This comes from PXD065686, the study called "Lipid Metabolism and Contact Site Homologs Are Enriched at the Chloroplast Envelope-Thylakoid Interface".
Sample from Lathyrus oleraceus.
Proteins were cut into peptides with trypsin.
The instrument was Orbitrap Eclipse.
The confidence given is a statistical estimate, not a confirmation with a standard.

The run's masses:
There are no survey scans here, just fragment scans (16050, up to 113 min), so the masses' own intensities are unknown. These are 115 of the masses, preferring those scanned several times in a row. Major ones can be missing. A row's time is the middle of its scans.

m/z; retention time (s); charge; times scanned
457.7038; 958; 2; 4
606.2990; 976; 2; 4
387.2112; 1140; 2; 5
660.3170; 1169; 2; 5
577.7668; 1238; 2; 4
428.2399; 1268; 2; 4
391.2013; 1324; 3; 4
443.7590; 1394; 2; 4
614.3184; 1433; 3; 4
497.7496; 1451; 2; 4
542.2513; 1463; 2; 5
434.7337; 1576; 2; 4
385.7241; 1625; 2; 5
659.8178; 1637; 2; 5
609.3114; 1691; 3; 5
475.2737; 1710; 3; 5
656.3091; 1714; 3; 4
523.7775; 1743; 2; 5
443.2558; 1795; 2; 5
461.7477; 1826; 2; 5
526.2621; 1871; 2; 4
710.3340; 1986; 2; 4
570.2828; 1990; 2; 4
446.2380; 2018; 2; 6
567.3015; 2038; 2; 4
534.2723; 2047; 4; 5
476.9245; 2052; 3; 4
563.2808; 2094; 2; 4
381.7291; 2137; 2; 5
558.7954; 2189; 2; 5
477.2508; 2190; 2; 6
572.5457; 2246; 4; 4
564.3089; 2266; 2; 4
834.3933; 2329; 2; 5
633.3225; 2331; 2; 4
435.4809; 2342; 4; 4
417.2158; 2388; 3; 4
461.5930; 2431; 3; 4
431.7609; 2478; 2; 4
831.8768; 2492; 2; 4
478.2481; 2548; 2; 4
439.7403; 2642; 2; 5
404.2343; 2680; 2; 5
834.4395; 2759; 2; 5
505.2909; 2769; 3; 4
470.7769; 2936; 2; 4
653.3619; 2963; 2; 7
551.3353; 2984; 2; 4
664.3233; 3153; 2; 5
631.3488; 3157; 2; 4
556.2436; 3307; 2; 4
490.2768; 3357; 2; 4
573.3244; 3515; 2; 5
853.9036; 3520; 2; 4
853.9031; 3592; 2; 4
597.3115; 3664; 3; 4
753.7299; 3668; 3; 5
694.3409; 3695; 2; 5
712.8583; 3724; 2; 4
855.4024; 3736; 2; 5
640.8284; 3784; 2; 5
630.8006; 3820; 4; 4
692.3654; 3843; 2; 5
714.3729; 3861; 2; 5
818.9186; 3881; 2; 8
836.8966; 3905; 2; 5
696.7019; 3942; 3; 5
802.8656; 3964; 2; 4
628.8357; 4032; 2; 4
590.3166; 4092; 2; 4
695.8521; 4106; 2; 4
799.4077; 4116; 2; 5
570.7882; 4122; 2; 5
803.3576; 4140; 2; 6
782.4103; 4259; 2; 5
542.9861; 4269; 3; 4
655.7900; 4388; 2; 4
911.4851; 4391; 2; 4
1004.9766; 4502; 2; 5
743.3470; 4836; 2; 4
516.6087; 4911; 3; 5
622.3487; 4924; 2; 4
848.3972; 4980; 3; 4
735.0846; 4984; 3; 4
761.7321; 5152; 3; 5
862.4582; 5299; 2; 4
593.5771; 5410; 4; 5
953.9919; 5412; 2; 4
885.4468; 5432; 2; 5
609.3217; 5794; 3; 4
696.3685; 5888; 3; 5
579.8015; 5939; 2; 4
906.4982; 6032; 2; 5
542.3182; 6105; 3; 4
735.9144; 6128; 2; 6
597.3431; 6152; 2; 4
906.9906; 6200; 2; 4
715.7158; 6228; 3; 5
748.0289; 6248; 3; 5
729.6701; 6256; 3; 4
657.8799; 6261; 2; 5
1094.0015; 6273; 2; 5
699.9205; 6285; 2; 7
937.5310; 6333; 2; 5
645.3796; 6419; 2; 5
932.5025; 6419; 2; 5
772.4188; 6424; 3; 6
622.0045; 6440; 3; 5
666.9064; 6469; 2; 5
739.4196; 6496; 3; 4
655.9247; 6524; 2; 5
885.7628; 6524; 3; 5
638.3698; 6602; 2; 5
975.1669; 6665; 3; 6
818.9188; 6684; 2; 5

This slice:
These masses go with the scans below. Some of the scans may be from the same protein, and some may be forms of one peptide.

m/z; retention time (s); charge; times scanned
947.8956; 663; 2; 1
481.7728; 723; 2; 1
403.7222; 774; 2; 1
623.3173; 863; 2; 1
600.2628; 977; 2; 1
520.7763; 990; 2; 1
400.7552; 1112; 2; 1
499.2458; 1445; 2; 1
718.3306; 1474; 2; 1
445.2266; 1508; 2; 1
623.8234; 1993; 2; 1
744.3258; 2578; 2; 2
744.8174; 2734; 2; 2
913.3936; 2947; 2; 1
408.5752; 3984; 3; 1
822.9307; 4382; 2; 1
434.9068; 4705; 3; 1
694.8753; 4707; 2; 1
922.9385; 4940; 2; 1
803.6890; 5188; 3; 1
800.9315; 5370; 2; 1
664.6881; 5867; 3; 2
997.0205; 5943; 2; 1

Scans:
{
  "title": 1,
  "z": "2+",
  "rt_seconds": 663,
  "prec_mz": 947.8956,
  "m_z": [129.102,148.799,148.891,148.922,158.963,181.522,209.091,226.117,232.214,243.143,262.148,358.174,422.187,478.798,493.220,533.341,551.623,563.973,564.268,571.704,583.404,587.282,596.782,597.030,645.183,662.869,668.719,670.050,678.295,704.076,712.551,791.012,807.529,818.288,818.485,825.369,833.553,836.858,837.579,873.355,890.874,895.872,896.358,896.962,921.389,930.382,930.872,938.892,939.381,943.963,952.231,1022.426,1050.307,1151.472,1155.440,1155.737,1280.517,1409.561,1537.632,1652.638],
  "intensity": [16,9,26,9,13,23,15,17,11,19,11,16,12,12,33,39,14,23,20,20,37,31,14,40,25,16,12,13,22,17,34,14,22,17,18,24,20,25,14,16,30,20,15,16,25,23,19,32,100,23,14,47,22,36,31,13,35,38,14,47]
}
Peptide call: NKDQEEETNENAAC[Carbamidomethyl]SR
Chance of being right: 0.99
From: Uncharacterized protein (KIW84_013911, A0A9D5BLN9)
Annotation: {"262.148": "y2", "422.187": "y3", "493.220": "y4", "678.295": "y6", "921.389": "y8", "1022.426": "y9", "1151.472": "y10", "1280.517": "y11", "1409.561": "y12", "1537.632": "y13", "1652.638": "y14", "890.874": "y15²⁺", "243.143": "b2", "358.174": "b3", "873.355": "b7", "226.117": "b2-NH3", "938.892": "parent-H2O²⁺", "939.381": "parent-NH3²⁺"}

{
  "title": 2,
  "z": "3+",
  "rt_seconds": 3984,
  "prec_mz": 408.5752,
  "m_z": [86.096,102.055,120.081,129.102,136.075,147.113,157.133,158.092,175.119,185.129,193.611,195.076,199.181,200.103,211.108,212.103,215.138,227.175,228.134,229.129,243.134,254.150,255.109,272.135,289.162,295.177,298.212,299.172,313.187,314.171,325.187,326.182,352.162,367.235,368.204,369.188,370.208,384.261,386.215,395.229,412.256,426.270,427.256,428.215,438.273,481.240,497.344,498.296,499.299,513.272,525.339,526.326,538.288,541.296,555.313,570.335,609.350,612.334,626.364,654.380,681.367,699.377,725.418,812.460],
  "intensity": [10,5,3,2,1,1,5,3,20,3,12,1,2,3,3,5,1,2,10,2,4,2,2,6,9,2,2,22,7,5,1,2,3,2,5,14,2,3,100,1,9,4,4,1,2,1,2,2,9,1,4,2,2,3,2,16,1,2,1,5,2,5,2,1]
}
Peptide call: VQALLEALPNR
Chance of being right: 0.99
From: Magnesium transporter (KIW84_057140, A0A9D4X523)
Annotation: {"175.119": "y1", "289.162": "y2", "386.215": "y3", "193.611": "y3²⁺", "499.299": "y4", "570.335": "y5", "699.377": "y6", "812.460": "y7", "228.134": "b2", "299.172": "b3", "412.256": "b4", "525.339": "b5", "654.380": "b6", "725.418": "b7", "158.092": "y1-NH3", "272.135": "y2-NH3", "368.204": "y3-H2O", "369.188": "y3-NH3", "681.367": "y6-H2O", "211.108": "b2-NH3", "395.229": "b4-NH3", "384.261": "a4", "497.344": "a5", "157.133": "int(AL-CO)", "185.129": "int(AL)", "199.181": "int(LL-CO)", "200.103": "int(QA)", "212.103": "int(PN)", "215.138": "int(LE-CO)", "227.175": "int(LL)", "243.134": "int(LE)", "298.212": "int(ALL)", "313.187": "int(QAL)", "314.171": "int(LEA)", "325.187": "int(LPN)", "426.270": "int(QALL)", "427.256": "int(ALLE)", "86.096": "Imm-L/I", "102.055": "Imm-E"}

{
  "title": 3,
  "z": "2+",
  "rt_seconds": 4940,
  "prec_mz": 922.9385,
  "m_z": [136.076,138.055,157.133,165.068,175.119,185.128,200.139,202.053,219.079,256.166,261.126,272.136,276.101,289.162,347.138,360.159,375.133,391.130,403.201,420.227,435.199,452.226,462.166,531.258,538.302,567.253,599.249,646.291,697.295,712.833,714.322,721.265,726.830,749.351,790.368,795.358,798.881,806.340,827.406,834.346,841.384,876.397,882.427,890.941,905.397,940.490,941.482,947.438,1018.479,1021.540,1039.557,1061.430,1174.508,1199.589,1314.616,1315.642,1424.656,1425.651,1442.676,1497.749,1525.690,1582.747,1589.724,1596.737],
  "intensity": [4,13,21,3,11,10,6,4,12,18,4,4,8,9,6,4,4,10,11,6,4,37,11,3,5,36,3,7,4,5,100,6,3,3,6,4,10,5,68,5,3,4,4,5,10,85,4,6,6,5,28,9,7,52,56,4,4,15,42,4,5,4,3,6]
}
Peptide call: AIAM[Oxidation]QDC[Carbamidomethyl]VLIFDYNR
Chance of being right: 0.99
From: Magnesium transporter (KIW84_057140, A0A9D4X523)
Annotation: {"175.119": "y1", "289.162": "y2", "452.226": "y3", "567.253": "y4", "714.322": "y5", "827.406": "y6", "940.490": "y7", "1039.557": "y8", "1199.589": "y9", "1314.616": "y10", "1442.676": "y11", "1589.724": "y12", "795.358": "y12²⁺", "185.128": "b2", "256.166": "b3", "403.201": "b4", "531.258": "b5", "646.291": "b6", "1018.479": "b9", "272.136": "y2-NH3", "435.199": "y3-NH3", "697.295": "y5-NH3", "1021.540": "y8-H2O", "1424.656": "y11-H2O", "1425.651": "y11-NH3", "712.833": "y11-H2O²⁺", "841.384": "b8-CH4SO", "157.133": "a2", "890.941": "parent-CH4SO²⁺", "219.079": "int(AM[Oxidation])", "276.101": "int(M[Oxidation]Q)", "347.138": "int(AM[Oxidation]Q)", "375.133": "int(DC[Carbamidomethyl]V)", "391.130": "int(M[Oxidation]QD)", "462.166": "int(AM[Oxidation]QD)", "136.076": "Imm-Y"}

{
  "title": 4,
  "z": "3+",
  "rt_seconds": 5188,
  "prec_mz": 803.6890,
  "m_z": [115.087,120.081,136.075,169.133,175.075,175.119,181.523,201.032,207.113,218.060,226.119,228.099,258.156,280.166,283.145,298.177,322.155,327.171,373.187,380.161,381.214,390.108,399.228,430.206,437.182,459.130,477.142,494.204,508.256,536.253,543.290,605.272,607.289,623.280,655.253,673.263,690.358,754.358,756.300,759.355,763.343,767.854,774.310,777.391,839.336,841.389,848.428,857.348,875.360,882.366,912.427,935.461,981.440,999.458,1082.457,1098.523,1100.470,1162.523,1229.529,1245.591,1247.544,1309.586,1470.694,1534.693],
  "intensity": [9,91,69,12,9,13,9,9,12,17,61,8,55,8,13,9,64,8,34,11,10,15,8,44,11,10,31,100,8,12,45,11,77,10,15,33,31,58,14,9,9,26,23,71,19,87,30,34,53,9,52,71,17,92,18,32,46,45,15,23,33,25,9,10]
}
Peptide call: GC[Carbamidomethyl]GDSPVTTPQFYSASFLGDM[Oxidation]R
Chance of being right: 0.99
From: Embryogenesis-associated protein emb8 (KIW84_075012, A0A9D4VTU9)
Annotation: {"175.119": "y1", "322.155": "y2", "437.182": "y3", "494.204": "y4", "607.289": "y5", "754.358": "y6", "841.389": "y7", "912.427": "y8", "999.458": "y9", "1162.523": "y10", "1309.586": "y11", "1534.693": "y13", "767.854": "y13²⁺", "218.060": "b2", "390.108": "b4", "477.142": "b5", "673.263": "b7", "774.310": "b8", "875.360": "b9", "1100.470": "b11", "1247.544": "b12", "258.156": "y2-CH4SO", "430.206": "y4-CH4SO", "543.290": "y5-CH4SO", "690.358": "y6-CH4SO", "777.391": "y7-CH4SO", "848.428": "y8-CH4SO", "935.461": "y9-CH4SO", "981.440": "y9-H2O", "1098.523": "y10-CH4SO", "1245.591": "y11-CH4SO", "459.130": "b5-H2O", "655.253": "b7-H2O", "756.300": "b8-H2O", "857.348": "b9-H2O", "1082.457": "b11-H2O", "1229.529": "b12-H2O", "226.119": "int(PQ)", "280.166": "int(PVT-H2O)", "298.177": "int(PVT)", "373.187": "int(PQF)", "399.228": "int(PVTT)", "536.253": "int(PQFY)", "623.280": "int(PQFYS)", "120.081": "Imm-F", "136.075": "Imm-Y"}

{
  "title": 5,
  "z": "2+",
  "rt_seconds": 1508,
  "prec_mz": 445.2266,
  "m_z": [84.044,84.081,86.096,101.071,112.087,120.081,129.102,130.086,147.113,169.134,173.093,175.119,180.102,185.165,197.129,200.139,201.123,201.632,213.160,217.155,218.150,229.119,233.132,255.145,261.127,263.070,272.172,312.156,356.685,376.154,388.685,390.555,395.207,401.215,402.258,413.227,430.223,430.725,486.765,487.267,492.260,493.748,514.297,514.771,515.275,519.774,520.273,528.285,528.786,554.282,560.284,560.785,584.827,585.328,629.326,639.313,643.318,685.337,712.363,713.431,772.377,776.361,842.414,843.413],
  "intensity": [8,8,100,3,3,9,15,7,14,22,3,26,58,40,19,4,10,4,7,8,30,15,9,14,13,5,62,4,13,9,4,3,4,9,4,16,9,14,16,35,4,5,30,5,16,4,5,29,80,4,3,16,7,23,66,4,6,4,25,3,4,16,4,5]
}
Peptide call: LM[Oxidation]DLEPR
Chance of being right: 0.99
From: Magnesium transporter (KIW84_057140, A0A9D4X523)
Annotation: {"175.119": "y1", "272.172": "y2", "401.215": "y3", "514.297": "y4", "629.326": "y5", "776.361": "y6", "388.685": "y6²⁺", "261.127": "b2", "376.154": "b3", "255.145": "y2-NH3", "712.363": "y6-CH4SO", "356.685": "y6-CH4SO²⁺", "197.129": "b2-CH4SO", "312.156": "b3-CH4SO", "554.282": "b5-CH4SO", "233.132": "a2", "413.227": "parent-CH4SO²⁺", "84.044": "Imm-E-H2O", "86.096": "Imm-L/I", "112.087": "Imm-R-NH3"}

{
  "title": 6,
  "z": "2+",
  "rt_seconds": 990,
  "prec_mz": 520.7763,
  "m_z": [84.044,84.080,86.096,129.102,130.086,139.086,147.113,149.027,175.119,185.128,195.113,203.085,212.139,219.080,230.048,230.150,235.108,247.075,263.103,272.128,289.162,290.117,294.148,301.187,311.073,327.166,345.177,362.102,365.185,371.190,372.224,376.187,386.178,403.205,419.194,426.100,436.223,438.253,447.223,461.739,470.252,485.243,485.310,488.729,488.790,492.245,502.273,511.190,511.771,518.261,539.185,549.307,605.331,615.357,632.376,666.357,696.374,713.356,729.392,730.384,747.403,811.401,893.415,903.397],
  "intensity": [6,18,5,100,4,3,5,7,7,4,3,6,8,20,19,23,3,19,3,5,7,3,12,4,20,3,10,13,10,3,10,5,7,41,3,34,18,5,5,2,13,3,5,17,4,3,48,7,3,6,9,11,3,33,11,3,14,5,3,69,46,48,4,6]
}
Peptide call: TKDFIAAM[Oxidation]K
Chance of being right: 0.99
From: Large ribosomal subunit protein uL4c (KIW84_046333, A0A9D4XMU7)
Annotation: {"147.113": "y1", "294.148": "y2", "365.185": "y3", "436.223": "y4", "549.307": "y5", "696.374": "y6", "811.401": "y7", "470.252": "y8²⁺", "230.150": "b2", "345.177": "b3", "492.245": "b4", "605.331": "b5", "747.403": "b7", "129.102": "y1-H2O", "130.086": "y1-NH3", "301.187": "y3-CH4SO", "372.224": "y4-CH4SO", "419.194": "y4-NH3", "485.310": "y5-CH4SO", "632.376": "y6-CH4SO", "438.253": "y8-CH4SO²⁺", "461.739": "y8-NH3²⁺", "212.139": "b2-H2O", "327.166": "b3-H2O", "729.392": "b7-H2O", "730.384": "b7-NH3", "511.771": "parent-H2O²⁺", "290.117": "int(AAM[Oxidation])", "376.187": "int(DFI)", "447.223": "int(DFIA)", "84.080": "Imm-K-NH3", "86.096": "Imm-L/I"}

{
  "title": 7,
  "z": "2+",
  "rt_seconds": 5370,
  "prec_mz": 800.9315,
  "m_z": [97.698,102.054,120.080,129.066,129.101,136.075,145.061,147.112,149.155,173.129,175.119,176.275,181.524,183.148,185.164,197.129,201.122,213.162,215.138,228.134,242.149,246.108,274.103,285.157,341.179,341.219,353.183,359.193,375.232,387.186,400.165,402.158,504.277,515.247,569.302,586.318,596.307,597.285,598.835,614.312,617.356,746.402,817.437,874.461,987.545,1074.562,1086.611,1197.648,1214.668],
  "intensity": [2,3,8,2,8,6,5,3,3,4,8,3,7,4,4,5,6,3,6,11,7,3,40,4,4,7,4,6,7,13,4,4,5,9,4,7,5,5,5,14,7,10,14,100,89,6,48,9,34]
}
Peptide call: SGEIQVLGAEIESIR
Chance of being right: 0.99
From: indole-3-pyruvate monooxygenase (KIW84_031067, A0A9D5AZU3)
Annotation: {"175.119": "y1", "375.232": "y3", "504.277": "y4", "617.356": "y5", "746.402": "y6", "817.437": "y7", "874.461": "y8", "987.545": "y9", "1086.611": "y10", "1214.668": "y11", "145.061": "b2", "274.103": "b3", "387.186": "b4", "515.247": "b5", "614.312": "b6", "1197.648": "y11-NH3", "598.835": "y11-H2O²⁺", "596.307": "b6-H2O", "597.285": "b6-NH3", "246.108": "a3", "359.193": "a4", "586.318": "a6", "129.066": "int(GA)", "173.129": "int(SI-CO)", "201.122": "int(SI)", "228.134": "int(QV)", "242.149": "int(IQ)", "341.219": "int(IQV)", "102.054": "Imm-E"}

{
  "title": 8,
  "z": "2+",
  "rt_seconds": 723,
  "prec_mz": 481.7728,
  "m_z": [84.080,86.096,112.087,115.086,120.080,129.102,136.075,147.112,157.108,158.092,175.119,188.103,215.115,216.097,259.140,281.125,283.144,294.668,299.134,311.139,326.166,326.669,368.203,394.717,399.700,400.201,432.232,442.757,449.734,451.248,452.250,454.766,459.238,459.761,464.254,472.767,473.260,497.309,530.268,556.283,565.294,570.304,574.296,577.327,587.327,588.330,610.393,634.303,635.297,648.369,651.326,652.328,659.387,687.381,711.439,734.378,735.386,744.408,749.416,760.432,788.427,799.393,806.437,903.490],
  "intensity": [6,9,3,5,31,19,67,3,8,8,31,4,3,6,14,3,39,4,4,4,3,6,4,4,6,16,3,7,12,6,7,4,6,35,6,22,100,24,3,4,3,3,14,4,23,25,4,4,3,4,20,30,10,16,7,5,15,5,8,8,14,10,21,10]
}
Peptide call: RGTASTLTR
Chance of being right: 0.99
From: Large ribosomal subunit protein uL4c (KIW84_046333, A0A9D4XMU7)
Annotation: {"175.119": "y1", "577.327": "y5", "648.369": "y6", "749.416": "y7", "806.437": "y8", "574.296": "b6", "687.381": "b7", "788.427": "b8", "394.717": "b8²⁺", "157.108": "y1-H2O", "158.092": "y1-NH3", "259.140": "y2-NH3", "368.203": "b4-H2O", "556.283": "b6-H2O", "659.387": "a7", "760.432": "a8", "472.767": "parent-H2O²⁺", "473.260": "parent-NH3²⁺", "86.096": "Imm-L/I", "112.087": "Imm-R-NH3"}

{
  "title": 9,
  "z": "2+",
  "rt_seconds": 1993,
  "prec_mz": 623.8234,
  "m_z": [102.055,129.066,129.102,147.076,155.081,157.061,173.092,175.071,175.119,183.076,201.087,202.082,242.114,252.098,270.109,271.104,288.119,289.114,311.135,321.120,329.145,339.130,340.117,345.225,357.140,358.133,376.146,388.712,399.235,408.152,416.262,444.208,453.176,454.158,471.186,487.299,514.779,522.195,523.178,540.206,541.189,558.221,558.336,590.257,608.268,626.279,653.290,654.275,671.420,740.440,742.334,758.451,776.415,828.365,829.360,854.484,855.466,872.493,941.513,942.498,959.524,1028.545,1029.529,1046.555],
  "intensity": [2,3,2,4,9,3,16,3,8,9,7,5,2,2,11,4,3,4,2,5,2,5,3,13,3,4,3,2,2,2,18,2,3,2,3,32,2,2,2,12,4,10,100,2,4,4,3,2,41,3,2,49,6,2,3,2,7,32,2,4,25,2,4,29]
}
Peptide call: EASSNSIAAAGLR
Chance of being right: 0.99
From: DNA gyrase subunit A, chloroplastic/mitochondrial (KIW84_061240, A0A9D4W3W8)
Annotation: {"175.119": "y1", "345.225": "y3", "416.262": "y4", "487.299": "y5", "558.336": "y6", "671.420": "y7", "758.451": "y8", "872.493": "y9", "959.524": "y10", "1046.555": "y11", "201.087": "b2", "288.119": "b3", "399.235": "y4-NH3", "740.440": "y8-H2O", "854.484": "y9-H2O", "855.466": "y9-NH3", "941.513": "y10-H2O", "942.498": "y10-NH3", "1028.545": "y11-H2O", "1029.529": "y11-NH3", "514.779": "y11-H2O²⁺", "183.076": "b2-H2O", "270.109": "b3-H2O", "357.140": "b4-H2O", "471.186": "b5-H2O", "558.221": "b6-H2O", "742.334": "b8-H2O", "102.055": "a1", "173.092": "a2", "129.066": "int(AG)", "147.076": "int(SS-CO)", "157.061": "int(SS-H2O)", "175.071": "int(SS)", "202.082": "int(SN)", "271.104": "int(SSN-H2O)", "289.114": "int(SSN)", "376.146": "int(SSNS)"}

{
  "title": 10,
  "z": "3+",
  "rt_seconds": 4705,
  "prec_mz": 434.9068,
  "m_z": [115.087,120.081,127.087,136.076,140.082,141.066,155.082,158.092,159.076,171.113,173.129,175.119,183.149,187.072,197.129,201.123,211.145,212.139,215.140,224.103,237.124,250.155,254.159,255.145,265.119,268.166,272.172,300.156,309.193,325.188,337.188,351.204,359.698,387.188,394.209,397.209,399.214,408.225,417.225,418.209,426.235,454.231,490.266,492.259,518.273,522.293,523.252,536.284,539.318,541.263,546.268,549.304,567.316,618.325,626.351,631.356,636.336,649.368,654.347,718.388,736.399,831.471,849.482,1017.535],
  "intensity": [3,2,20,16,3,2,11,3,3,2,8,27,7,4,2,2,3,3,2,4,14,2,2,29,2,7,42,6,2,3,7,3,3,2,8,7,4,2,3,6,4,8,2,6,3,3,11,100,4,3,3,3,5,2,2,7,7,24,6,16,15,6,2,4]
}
Peptide call: GPLGELSLTYPR
Chance of being right: 0.99
From: Large ribosomal subunit protein uL6c (KIW84_012907, A0A9D5GXB0)
Annotation: {"175.119": "y1", "272.172": "y2", "536.284": "y4", "649.368": "y5", "736.399": "y6", "849.482": "y7", "518.273": "y9²⁺", "155.082": "b2", "268.166": "b3", "325.188": "b4", "454.231": "b5", "567.316": "b6", "654.347": "b7", "158.092": "y1-NH3", "254.159": "y2-H2O", "255.145": "y2-NH3", "417.225": "y3-H2O", "418.209": "y3-NH3", "631.356": "y5-H2O", "718.388": "y6-H2O", "359.698": "y6-H2O²⁺", "831.471": "y7-H2O", "1017.535": "y9-H2O", "250.155": "b3-H2O", "549.304": "b6-H2O", "636.336": "b7-H2O", "127.087": "a2", "426.235": "a5", "539.318": "a6", "626.351": "a7", "159.076": "int(GE-CO)", "171.113": "int(LG)", "173.129": "int(LS-CO)", "183.149": "int(PL-CO)", "187.072": "int(GE)", "197.129": "int(LT-H2O)", "201.123": "int(LS)", "211.145": "int(PL)", "215.140": "int(LT)", "237.124": "int(TY-CO)", "265.119": "int(TY)", "300.156": "int(LGE)", "387.188": "int(GELS)", "397.209": "int(PLGE)", "136.076": "Imm-Y"}

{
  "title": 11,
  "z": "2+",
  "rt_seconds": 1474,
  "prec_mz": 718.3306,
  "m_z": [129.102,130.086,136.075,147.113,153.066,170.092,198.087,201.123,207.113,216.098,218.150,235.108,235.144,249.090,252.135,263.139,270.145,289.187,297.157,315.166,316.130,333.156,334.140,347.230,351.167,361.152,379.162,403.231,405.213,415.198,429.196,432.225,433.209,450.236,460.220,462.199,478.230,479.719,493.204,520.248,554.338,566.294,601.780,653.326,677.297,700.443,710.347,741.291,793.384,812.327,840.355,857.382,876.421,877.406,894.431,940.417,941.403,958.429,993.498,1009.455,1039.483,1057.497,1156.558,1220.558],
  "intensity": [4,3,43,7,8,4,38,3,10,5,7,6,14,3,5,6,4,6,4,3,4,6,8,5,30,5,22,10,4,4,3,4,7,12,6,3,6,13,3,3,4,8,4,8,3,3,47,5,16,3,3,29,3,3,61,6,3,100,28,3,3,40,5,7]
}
Peptide call: GSAYVTM[Oxidation]GSYNAAK
Chance of being right: 0.99
From: RRM domain-containing protein (KIW84_030064, A0A9D5AYW5)
Annotation: {"147.113": "y1", "218.150": "y2", "289.187": "y3", "403.231": "y4", "566.294": "y5", "653.326": "y6", "710.347": "y7", "857.382": "y8", "429.196": "y8²⁺", "958.429": "y9", "479.719": "y9²⁺", "1057.497": "y10", "1220.558": "y11", "216.098": "b3", "379.162": "b4", "478.230": "b5", "129.102": "y1-H2O", "130.086": "y1-NH3", "201.123": "y2-NH3", "793.384": "y8-CH4SO", "840.355": "y8-NH3", "894.431": "y9-CH4SO", "940.417": "y9-H2O", "941.403": "y9-NH3", "993.498": "y10-CH4SO", "1039.483": "y10-H2O", "520.248": "y10-H2O²⁺", "1156.558": "y11-CH4SO", "601.780": "y11-H2O²⁺", "198.087": "b3-H2O", "361.152": "b4-H2O", "460.220": "b5-H2O", "351.167": "a4", "450.236": "a5", "207.113": "int(AY-CO)", "235.108": "int(AY)", "235.144": "int(YV-CO)", "249.090": "int(TM[Oxidation])", "263.139": "int(YV)", "136.075": "Imm-Y"}

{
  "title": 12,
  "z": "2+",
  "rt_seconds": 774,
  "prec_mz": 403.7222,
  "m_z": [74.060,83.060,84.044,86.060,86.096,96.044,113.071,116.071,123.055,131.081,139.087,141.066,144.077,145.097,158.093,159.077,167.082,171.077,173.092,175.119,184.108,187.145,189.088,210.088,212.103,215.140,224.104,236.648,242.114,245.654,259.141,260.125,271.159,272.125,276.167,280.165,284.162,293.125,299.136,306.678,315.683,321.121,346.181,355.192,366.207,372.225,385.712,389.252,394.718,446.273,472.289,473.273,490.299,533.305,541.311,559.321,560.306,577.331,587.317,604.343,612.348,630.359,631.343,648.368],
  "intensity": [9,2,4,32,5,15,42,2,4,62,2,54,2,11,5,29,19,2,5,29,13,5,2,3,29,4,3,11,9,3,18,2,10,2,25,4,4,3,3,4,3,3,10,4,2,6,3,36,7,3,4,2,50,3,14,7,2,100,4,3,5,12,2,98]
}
Relative to scan 8, the neutral mass is about 156.10 Da lighter. Shared peaks include that scan's y1, y5 and y6.
Peptide call: GTASTLTR
Chance of being right: 0.99
From: Large ribosomal subunit protein uL4c (KIW84_046333, A0A9D4XMU7)
Annotation: {"175.119": "y1", "276.167": "y2", "389.252": "y3", "490.299": "y4", "245.654": "y4²⁺", "577.331": "y5", "648.368": "y6", "159.077": "b2", "158.093": "y1-NH3", "259.141": "y2-NH3", "372.225": "y3-NH3", "472.289": "y4-H2O", "473.273": "y4-NH3", "236.648": "y4-H2O²⁺", "559.321": "y5-H2O", "560.306": "y5-NH3", "280.165": "y5-H2O²⁺", "630.359": "y6-H2O", "631.343": "y6-NH3", "315.683": "y6-H2O²⁺", "366.207": "y7-H2O²⁺", "141.066": "b2-H2O", "212.103": "b3-H2O", "299.136": "b4-H2O", "131.081": "a2", "394.718": "parent-H2O²⁺", "145.097": "int(TA-CO)", "171.077": "int(ST-H2O)", "173.092": "int(TA)", "187.145": "int(TL-CO)", "189.088": "int(ST)", "215.140": "int(TL)", "242.114": "int(TAS-H2O)", "260.125": "int(TAS)", "74.060": "Imm-T", "86.096": "Imm-L/I"}

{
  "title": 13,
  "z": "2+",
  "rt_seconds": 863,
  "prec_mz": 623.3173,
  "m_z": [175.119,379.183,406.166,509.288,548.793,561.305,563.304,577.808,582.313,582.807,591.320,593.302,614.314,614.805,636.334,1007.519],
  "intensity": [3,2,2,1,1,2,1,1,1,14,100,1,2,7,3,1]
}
Peptide call: RANQM[Oxidation]HGLFR
Chance of being right: 0.60
Lower-ranked matches: none of these (0.40)
From: Large ribosomal subunit protein uL6c (KIW84_012907, A0A9D5GXB0), if the peptide is right
Annotation: {"175.119": "y1", "1007.519": "b9-CH4SO", "591.320": "parent-CH4SO²⁺", "614.314": "parent-H2O²⁺", "614.805": "parent-NH3²⁺"}

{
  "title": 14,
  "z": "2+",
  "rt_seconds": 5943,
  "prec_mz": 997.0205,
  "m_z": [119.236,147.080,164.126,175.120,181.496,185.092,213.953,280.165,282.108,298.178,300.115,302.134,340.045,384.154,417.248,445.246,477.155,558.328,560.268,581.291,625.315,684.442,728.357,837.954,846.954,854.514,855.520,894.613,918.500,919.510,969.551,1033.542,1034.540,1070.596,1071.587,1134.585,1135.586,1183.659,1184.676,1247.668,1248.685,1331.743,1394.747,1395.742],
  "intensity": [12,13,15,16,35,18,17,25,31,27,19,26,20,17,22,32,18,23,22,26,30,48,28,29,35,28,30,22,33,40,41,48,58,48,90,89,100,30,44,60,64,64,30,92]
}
Peptide call: SVDPSLFLTN[Deamidated]SM[Oxidation]PSLLVR
Chance of being right: 0.90
From: Magnesium transporter (KIW84_057140, A0A9D4X523)
Annotation: {"175.120": "y1", "684.442": "y6", "918.500": "y8", "1033.542": "y9", "1134.585": "y10", "1247.668": "y11", "1394.747": "y12", "302.134": "b3", "854.514": "y8-CH4SO", "837.954": "y15-NH3²⁺", "581.291": "b6-H2O", "728.357": "b7-H2O", "280.165": "int(PSL-H2O)", "298.178": "int(PSL)", "445.246": "int(PSLF)", "558.328": "int(PSLFL)", "855.520": "y8-CH4SO+i", "1034.540": "y9+i", "1135.586": "y10+i"}

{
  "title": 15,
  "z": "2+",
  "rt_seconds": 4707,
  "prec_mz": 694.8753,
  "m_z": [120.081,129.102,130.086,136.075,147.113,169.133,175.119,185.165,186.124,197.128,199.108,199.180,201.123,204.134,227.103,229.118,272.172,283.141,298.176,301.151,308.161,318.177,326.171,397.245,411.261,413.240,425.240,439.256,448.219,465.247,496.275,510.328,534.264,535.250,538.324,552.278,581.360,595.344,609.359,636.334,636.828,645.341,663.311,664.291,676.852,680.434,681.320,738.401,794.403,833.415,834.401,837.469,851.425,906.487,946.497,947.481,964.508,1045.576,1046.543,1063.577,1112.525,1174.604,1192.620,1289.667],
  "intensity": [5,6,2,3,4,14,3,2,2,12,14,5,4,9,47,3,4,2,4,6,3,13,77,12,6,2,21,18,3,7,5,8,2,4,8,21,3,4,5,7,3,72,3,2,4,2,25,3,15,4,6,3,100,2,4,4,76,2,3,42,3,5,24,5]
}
Peptide call: VPEVLGLESFNGK
Chance of being right: 0.99
From: indole-3-pyruvate monooxygenase (KIW84_031067, A0A9D5AZU3)
Annotation: {"147.113": "y1", "204.134": "y2", "318.177": "y3", "465.247": "y4", "552.278": "y5", "681.320": "y6", "794.403": "y7", "851.425": "y8", "964.508": "y9", "1063.577": "y10", "1192.620": "y11", "1289.667": "y12", "645.341": "y12²⁺", "197.128": "b2", "326.171": "b3", "425.240": "b4", "538.324": "b5", "595.344": "b6", "837.469": "b8", "129.102": "y1-H2O", "130.086": "y1-NH3", "186.124": "y2-H2O", "301.151": "y3-NH3", "448.219": "y4-NH3", "534.264": "y5-H2O", "535.250": "y5-NH3", "663.311": "y6-H2O", "664.291": "y6-NH3", "833.415": "y8-H2O", "834.401": "y8-NH3", "946.497": "y9-H2O", "947.481": "y9-NH3", "1045.576": "y10-H2O", "1046.543": "y10-NH3", "1174.604": "y11-H2O", "636.334": "y12-H2O²⁺", "636.828": "y12-NH3²⁺", "308.161": "b3-H2O", "906.487": "b9-H2O", "169.133": "a2", "298.176": "a3", "397.245": "a4", "510.328": "a5", "199.108": "int(PE-CO)", "201.123": "int(EV-CO)", "227.103": "int(PE)", "229.118": "int(EV)", "413.240": "int(LGLE)", "439.256": "int(PEVL)", "496.275": "int(PEVLG)", "609.359": "int(PEVLGL)", "120.081": "Imm-F"}

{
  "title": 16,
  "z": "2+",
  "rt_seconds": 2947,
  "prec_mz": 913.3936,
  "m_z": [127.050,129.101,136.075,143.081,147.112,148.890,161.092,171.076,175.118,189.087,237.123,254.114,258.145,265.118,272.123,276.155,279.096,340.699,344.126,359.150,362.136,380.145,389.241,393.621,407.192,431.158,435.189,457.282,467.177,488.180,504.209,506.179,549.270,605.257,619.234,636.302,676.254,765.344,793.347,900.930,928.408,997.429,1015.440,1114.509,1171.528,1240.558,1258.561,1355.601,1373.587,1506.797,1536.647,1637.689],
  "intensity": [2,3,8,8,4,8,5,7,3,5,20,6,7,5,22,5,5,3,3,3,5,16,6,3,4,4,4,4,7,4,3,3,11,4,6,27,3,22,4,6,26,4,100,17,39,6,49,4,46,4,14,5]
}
Peptide call: TSTYDSGVSYESC[Carbamidomethyl]IEK
Chance of being right: 0.99
From: Uncharacterized protein (KIW84_013911, A0A9D5BLN9)
Annotation: {"147.112": "y1", "276.155": "y2", "389.241": "y3", "549.270": "y4", "636.302": "y5", "765.344": "y6", "928.408": "y7", "1015.440": "y8", "1114.509": "y9", "1171.528": "y10", "1258.561": "y11", "1373.587": "y12", "1536.647": "y13", "1637.689": "y14", "189.087": "b2", "129.101": "y1-H2O", "258.145": "y2-H2O", "997.429": "y8-H2O", "1240.558": "y11-H2O", "171.076": "b2-H2O", "272.123": "b3-H2O", "435.189": "b4-H2O", "161.092": "a2", "237.123": "int(TY-CO)", "265.118": "int(TY)", "279.096": "int(YD)", "362.136": "int(TYD-H2O)", "380.145": "int(TYD)", "407.192": "int(GVSY)", "467.177": "int(STYD)", "136.075": "Imm-Y"}

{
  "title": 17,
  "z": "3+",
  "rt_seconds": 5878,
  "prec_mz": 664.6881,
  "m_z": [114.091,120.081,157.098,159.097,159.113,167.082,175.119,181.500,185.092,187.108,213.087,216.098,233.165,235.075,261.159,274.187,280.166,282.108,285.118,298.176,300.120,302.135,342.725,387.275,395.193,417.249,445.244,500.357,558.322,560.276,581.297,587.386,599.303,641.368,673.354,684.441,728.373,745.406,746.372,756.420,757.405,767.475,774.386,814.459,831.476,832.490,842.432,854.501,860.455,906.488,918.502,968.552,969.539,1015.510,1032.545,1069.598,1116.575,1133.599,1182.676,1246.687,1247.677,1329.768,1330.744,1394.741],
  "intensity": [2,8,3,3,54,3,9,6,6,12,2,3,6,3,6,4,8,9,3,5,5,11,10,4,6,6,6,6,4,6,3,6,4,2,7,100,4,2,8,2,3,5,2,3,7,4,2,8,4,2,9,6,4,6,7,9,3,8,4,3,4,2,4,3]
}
Against scan 14, this peptide measures about 0.98 Da lighter. The peaks in common include scan 14's b3, y1, y6 and y8. Shifted by that mass: scan 14's y9 to 1032.545, y10 to 1133.599, y11 to 1246.687.
Peptide call: SVDPSLFLTNSM[Oxidation]PSLLVR
Chance of being right: 0.99
From: Magnesium transporter (KIW84_057140, A0A9D4X523)
Annotation: {"175.119": "y1", "274.187": "y2", "387.275": "y3", "500.357": "y4", "587.386": "y5", "684.441": "y6", "342.725": "y6²⁺", "831.476": "y7", "918.502": "y8", "1032.545": "y9", "1133.599": "y10", "1246.687": "y11", "187.108": "b2", "302.135": "b3", "599.303": "b6", "746.372": "b7", "767.475": "y7-CH4SO", "968.552": "y9-CH4SO", "1069.598": "y10-CH4SO", "1116.575": "y10-NH3", "745.406": "y13-NH3²⁺", "581.297": "b6-H2O", "159.113": "a2", "157.098": "int(PS-CO)", "167.082": "int(PS-H2O)", "185.092": "int(PS)", "213.087": "int(DP)", "216.098": "int(TN)", "233.165": "int(LF-CO)", "235.075": "int(SM[Oxidation])", "261.159": "int(LF)", "280.166": "int(PSL-H2O)", "282.108": "int(DPS-H2O)", "298.176": "int(PSL)", "300.120": "int(DPS)", "445.244": "int(PSLF)", "120.081": "Imm-F"}

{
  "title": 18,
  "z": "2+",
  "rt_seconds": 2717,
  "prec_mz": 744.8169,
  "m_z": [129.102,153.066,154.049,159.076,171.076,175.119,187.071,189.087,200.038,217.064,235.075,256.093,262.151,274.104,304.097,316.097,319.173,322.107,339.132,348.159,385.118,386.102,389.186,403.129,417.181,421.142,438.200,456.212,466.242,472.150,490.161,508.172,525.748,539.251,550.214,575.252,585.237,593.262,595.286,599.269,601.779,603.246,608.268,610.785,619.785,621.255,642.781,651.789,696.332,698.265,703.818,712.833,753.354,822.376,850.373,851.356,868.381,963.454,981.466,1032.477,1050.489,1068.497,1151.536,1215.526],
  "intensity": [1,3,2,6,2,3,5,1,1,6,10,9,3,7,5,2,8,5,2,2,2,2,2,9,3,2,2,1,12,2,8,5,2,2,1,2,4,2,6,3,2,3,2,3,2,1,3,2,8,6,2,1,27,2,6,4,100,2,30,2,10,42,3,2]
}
Peptide call: DASM[Oxidation]SLN[Deamidated]GTEFGSR
Chance of being right: 0.99
From: RRM domain-containing protein (KIW84_030064, A0A9D5AYW5)
Annotation: {"175.119": "y1", "262.151": "y2", "319.173": "y3", "466.242": "y4", "595.286": "y5", "696.332": "y6", "753.354": "y7", "868.381": "y8", "981.466": "y9", "1068.497": "y10", "1215.526": "y11", "608.268": "y11²⁺", "651.789": "y12²⁺", "187.071": "b2", "274.104": "b3", "421.142": "b4", "508.172": "b5", "621.255": "b6", "850.373": "y8-H2O", "851.356": "y8-NH3", "963.454": "y9-H2O", "1050.489": "y10-H2O", "525.748": "y10-H2O²⁺", "1151.536": "y11-CH4SO", "599.269": "y11-H2O²⁺", "619.785": "y12-CH4SO²⁺", "642.781": "y12-H2O²⁺", "256.093": "b3-H2O", "403.129": "b4-H2O", "490.161": "b5-H2O", "603.246": "b6-H2O", "159.076": "a2", "593.262": "a6", "217.064": "int(SM[Oxidation]-H2O)", "235.075": "int(SM[Oxidation])", "304.097": "int(SM[Oxidation]S-H2O)", "322.107": "int(SM[Oxidation]S)", "348.159": "int(M[Oxidation]SL)"}

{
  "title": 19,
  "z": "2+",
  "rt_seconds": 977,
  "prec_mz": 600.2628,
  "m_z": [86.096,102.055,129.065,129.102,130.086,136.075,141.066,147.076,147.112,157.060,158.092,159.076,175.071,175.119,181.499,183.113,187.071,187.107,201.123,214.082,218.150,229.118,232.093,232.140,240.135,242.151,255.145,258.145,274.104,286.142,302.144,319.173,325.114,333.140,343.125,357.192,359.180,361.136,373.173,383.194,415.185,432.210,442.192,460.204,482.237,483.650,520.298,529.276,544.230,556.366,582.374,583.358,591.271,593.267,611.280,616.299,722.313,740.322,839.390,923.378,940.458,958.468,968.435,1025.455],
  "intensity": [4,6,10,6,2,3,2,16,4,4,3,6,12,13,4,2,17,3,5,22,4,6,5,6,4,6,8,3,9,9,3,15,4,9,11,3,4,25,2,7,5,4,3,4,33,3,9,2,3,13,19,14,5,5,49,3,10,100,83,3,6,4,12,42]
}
Peptide call: SSGEVEEYSGR
Chance of being right: 0.99
From: indole-3-pyruvate monooxygenase (KIW84_031067, A0A9D5AZU3)
Annotation: {"175.119": "y1", "232.140": "y2", "319.173": "y3", "482.237": "y4", "611.280": "y5", "740.322": "y6", "839.390": "y7", "968.435": "y8", "1025.455": "y9", "175.071": "b2", "232.093": "b3", "361.136": "b4", "460.204": "b5", "158.092": "y1-NH3", "302.144": "y3-NH3", "593.267": "y5-H2O", "722.313": "y6-H2O", "157.060": "b2-H2O", "214.082": "b3-H2O", "343.125": "b4-H2O", "442.192": "b5-H2O", "147.076": "a2", "333.140": "a4", "432.210": "a5", "159.076": "int(GE-CO)", "187.071": "int(GE)", "201.123": "int(EV-CO)", "229.118": "int(EV)", "274.104": "int(SGE)", "286.142": "int(GEV)", "373.173": "int(SGEV)", "415.185": "int(GEVE)", "102.055": "Imm-E", "136.075": "Imm-Y"}

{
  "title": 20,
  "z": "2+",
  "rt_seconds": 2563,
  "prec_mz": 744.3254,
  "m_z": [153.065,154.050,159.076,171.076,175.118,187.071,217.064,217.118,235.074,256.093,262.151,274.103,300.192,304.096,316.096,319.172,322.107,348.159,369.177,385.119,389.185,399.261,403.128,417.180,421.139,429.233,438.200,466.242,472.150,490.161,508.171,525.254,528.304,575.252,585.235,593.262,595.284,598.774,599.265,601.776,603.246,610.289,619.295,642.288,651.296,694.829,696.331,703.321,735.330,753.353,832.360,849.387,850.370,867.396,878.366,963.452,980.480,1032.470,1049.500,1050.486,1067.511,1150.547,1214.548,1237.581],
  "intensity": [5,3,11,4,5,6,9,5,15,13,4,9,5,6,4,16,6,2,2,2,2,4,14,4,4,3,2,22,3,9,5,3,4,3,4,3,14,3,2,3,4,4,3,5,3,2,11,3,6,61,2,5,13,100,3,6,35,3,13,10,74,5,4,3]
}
Against scan 18, the neutral mass is about 0.98 Da lighter. Shared peaks include that scan's b5, y1, y2, y3, y4, y5, y6 and y7. Moved by the same mass, divided by the ion's charge: that scan's y8 to 867.396, y9 to 980.480, y10 to 1067.511, y11 to 1214.548, y12²⁺ to 651.296.
Peptide call: DASM[Oxidation]SLNGTEFGSR
Chance of being right: 0.99
From: RRM domain-containing protein (KIW84_030064, A0A9D5AYW5)
Annotation: {"175.118": "y1", "262.151": "y2", "319.172": "y3", "466.242": "y4", "595.284": "y5", "696.331": "y6", "753.353": "y7", "867.396": "y8", "980.480": "y9", "1067.511": "y10", "1214.548": "y11", "651.296": "y12²⁺", "187.071": "b2", "274.103": "b3", "421.139": "b4", "508.171": "b5", "849.387": "y8-H2O", "850.370": "y8-NH3", "963.452": "y9-NH3", "1049.500": "y10-H2O", "1050.486": "y10-NH3", "525.254": "y10-H2O²⁺", "1150.547": "y11-CH4SO", "598.774": "y11-H2O²⁺", "599.265": "y11-NH3²⁺", "1237.581": "y12-CH4SO", "619.295": "y12-CH4SO²⁺", "642.288": "y12-H2O²⁺", "256.093": "b3-H2O", "403.128": "b4-H2O", "490.161": "b5-H2O", "603.246": "b6-H2O", "159.076": "a2", "217.064": "int(SM[Oxidation]-H2O)", "235.074": "int(SM[Oxidation])", "304.096": "int(SM[Oxidation]S-H2O)", "322.107": "int(SM[Oxidation]S)", "348.159": "int(M[Oxidation]SL)"}

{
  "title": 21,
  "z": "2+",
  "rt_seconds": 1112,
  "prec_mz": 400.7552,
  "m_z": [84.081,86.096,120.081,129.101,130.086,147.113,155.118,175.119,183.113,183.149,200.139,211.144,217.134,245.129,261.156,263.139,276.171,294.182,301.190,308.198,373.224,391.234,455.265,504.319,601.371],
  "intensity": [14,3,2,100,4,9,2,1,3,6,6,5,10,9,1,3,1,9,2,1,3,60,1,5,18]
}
Peptide call: AKPLPFK
Chance of being right: 0.99
From: Rieske domain-containing protein (KIW84_074573, A0A9D4VT61)
Annotation: {"147.113": "y1", "294.182": "y2", "391.234": "y3", "504.319": "y4", "601.371": "y5", "301.190": "y5²⁺", "200.139": "b2", "129.101": "y1-H2O", "130.086": "y1-NH3", "276.171": "y2-H2O", "373.224": "y3-H2O", "183.113": "b2-NH3", "183.149": "int(PL-CO)", "211.144": "int(PL)", "217.134": "int(PF-CO)", "245.129": "int(PF)", "308.198": "int(PLP)", "455.265": "int(PLPF)", "84.081": "Imm-K-NH3", "86.096": "Imm-L/I", "120.081": "Imm-F"}

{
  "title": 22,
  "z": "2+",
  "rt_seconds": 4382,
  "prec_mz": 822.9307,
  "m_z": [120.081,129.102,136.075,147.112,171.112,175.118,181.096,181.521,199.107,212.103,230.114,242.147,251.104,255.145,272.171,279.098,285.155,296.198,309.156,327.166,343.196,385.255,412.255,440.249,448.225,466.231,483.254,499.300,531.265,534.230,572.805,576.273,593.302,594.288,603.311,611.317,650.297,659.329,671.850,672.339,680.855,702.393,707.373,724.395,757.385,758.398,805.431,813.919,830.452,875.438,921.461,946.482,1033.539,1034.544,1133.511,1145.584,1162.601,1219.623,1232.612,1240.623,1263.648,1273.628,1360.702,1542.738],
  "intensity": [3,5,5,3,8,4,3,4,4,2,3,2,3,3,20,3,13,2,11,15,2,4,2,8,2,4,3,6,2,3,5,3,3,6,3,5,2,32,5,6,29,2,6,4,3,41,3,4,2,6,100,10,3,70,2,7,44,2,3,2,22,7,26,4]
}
Peptide call: LGNPTQLYVC[Carbamidomethyl]NLPR
Chance of being right: 0.99
From: RRM domain-containing protein (KIW84_030064, A0A9D5AYW5)
Annotation: {"175.118": "y1", "272.171": "y2", "385.255": "y3", "499.300": "y4", "659.329": "y5", "758.398": "y6", "921.461": "y7", "1034.544": "y8", "1162.601": "y9", "1263.648": "y10", "1360.702": "y11", "680.855": "y11²⁺", "171.112": "b2", "285.155": "b3", "483.254": "b5", "611.317": "b6", "724.395": "b7", "255.145": "y2-NH3", "1145.584": "y9-NH3", "671.850": "y11-H2O²⁺", "672.339": "y11-NH3²⁺", "757.385": "y13-H2O²⁺", "466.231": "b5-NH3", "593.302": "b6-H2O", "594.288": "b6-NH3", "707.373": "b7-NH3", "813.919": "parent-H2O²⁺", "181.096": "int(PT-H2O)", "199.107": "int(PT)", "212.103": "int(NP)", "230.114": "int(TQ)", "242.147": "int(QL)", "309.156": "int(PTQ-H2O)", "327.166": "int(PTQ)", "343.196": "int(TQL)", "440.249": "int(PTQL)", "603.311": "int(PTQLY)", "136.075": "Imm-Y"}

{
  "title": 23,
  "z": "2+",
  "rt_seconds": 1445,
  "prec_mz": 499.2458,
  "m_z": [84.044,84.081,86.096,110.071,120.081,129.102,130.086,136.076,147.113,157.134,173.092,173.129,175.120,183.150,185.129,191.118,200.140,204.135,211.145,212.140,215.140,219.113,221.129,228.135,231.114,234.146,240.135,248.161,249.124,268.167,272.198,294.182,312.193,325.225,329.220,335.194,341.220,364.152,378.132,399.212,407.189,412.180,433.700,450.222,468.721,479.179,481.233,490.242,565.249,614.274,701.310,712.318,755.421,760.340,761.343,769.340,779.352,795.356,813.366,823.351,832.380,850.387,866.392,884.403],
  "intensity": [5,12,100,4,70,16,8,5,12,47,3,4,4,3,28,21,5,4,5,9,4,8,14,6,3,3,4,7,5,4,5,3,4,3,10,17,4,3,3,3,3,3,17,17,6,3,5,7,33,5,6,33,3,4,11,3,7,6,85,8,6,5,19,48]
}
Peptide call: IATFDDSTK
Chance of being right: 0.99
From: Peptide deformylase (KIW84_035079, A0A9D4Y5R4)
Annotation: {"147.113": "y1", "248.161": "y2", "335.194": "y3", "450.222": "y4", "565.249": "y5", "712.318": "y6", "813.366": "y7", "407.189": "y7²⁺", "884.403": "y8", "185.129": "b2", "129.102": "y1-H2O", "130.086": "y1-NH3", "795.356": "y7-H2O", "866.392": "y8-H2O", "433.700": "y8-H2O²⁺", "268.167": "b3-H2O", "157.134": "a2", "490.242": "parent-H2O²⁺", "173.092": "int(AT)", "221.129": "int(TF-CO)", "231.114": "int(TF-H2O)", "249.124": "int(TF)", "364.152": "int(TFD)", "378.132": "int(FDD)", "479.179": "int(TFDD)", "84.081": "Imm-K-NH3", "86.096": "Imm-L/I", "120.081": "Imm-F"}

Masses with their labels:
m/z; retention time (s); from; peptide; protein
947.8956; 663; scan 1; NKDQEEETNENAAC[Carbamidomethyl]SR; Uncharacterized protein (A0A9D5BLN9)
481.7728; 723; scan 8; RGTASTLTR; Large ribosomal subunit protein uL4c (A0A9D4XMU7)
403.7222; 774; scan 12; GTASTLTR; Large ribosomal subunit protein uL4c (A0A9D4XMU7)
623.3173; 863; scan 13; RANQM[Oxidation]HGLFR (uncertain); Large ribosomal subunit protein uL6c (A0A9D5GXB0), if the peptide is right
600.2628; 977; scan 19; SSGEVEEYSGR; indole-3-pyruvate monooxygenase (A0A9D5AZU3)
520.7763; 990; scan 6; TKDFIAAM[Oxidation]K; Large ribosomal subunit protein uL4c (A0A9D4XMU7)
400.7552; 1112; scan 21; AKPLPFK; Rieske domain-containing protein (A0A9D4VT61)
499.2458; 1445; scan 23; IATFDDSTK; Peptide deformylase (A0A9D4Y5R4)
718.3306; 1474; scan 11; GSAYVTM[Oxidation]GSYNAAK; RRM domain-containing protein (A0A9D5AYW5)
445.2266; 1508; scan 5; LM[Oxidation]DLEPR; Magnesium transporter (A0A9D4X523)
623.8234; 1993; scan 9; EASSNSIAAAGLR; DNA gyrase subunit A, chloroplastic/mitochondrial (A0A9D4W3W8)
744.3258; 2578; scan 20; DASM[Oxidation]SLNGTEFGSR; RRM domain-containing protein (A0A9D5AYW5)
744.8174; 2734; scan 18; DASM[Oxidation]SLN[Deamidated]GTEFGSR; RRM domain-containing protein (A0A9D5AYW5)
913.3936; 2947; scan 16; TSTYDSGVSYESC[Carbamidomethyl]IEK; Uncharacterized protein (A0A9D5BLN9)
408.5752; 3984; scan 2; VQALLEALPNR; Magnesium transporter (A0A9D4X523)
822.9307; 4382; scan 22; LGNPTQLYVC[Carbamidomethyl]NLPR; RRM domain-containing protein (A0A9D5AYW5)
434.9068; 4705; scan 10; GPLGELSLTYPR; Large ribosomal subunit protein uL6c (A0A9D5GXB0)
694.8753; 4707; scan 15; VPEVLGLESFNGK; indole-3-pyruvate monooxygenase (A0A9D5AZU3)
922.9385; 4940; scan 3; AIAM[Oxidation]QDC[Carbamidomethyl]VLIFDYNR; Magnesium transporter (A0A9D4X523)
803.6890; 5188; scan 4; GC[Carbamidomethyl]GDSPVTTPQFYSASFLGDM[Oxidation]R; Embryogenesis-associated protein emb8 (A0A9D4VTU9)
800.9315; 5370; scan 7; SGEIQVLGAEIESIR; indole-3-pyruvate monooxygenase (A0A9D5AZU3)
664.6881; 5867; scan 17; SVDPSLFLTNSM[Oxidation]PSLLVR; Magnesium transporter (A0A9D4X523)
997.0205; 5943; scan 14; SVDPSLFLTN[Deamidated]SM[Oxidation]PSLLVR; Magnesium transporter (A0A9D4X523)

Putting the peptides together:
- Scans 1 and 16: 2 peptides of Uncharacterized protein (KIW84_013911, A0A9D5BLN9). These scans cover residues 407-422 and 436-451 of its 575 residues.
- Scans 2, 3, 5, 14 and 17: 4 peptides of Magnesium transporter (KIW84_057140, A0A9D4X523). These scans cover residues 158-175, 188-202 and 249-266 of its 453 residues.
- Scans 6, 8 and 12: 3 peptides of Large ribosomal subunit protein uL4c (KIW84_046333, A0A9D4XMU7). These scans cover residues 99-107 and 190-198 of its 313 residues.
- Scans 7, 15 and 19: 3 peptides of indole-3-pyruvate monooxygenase (KIW84_031067, A0A9D5AZU3). These scans cover residues 132-142, 156-168 and 290-304 of its 396 residues.
- Scans 11, 18, 20 and 22: 3 peptides of RRM domain-containing protein (KIW84_030064, A0A9D5AYW5). These scans cover residues 82-95, 128-141 and 245-258 of its 271 residues.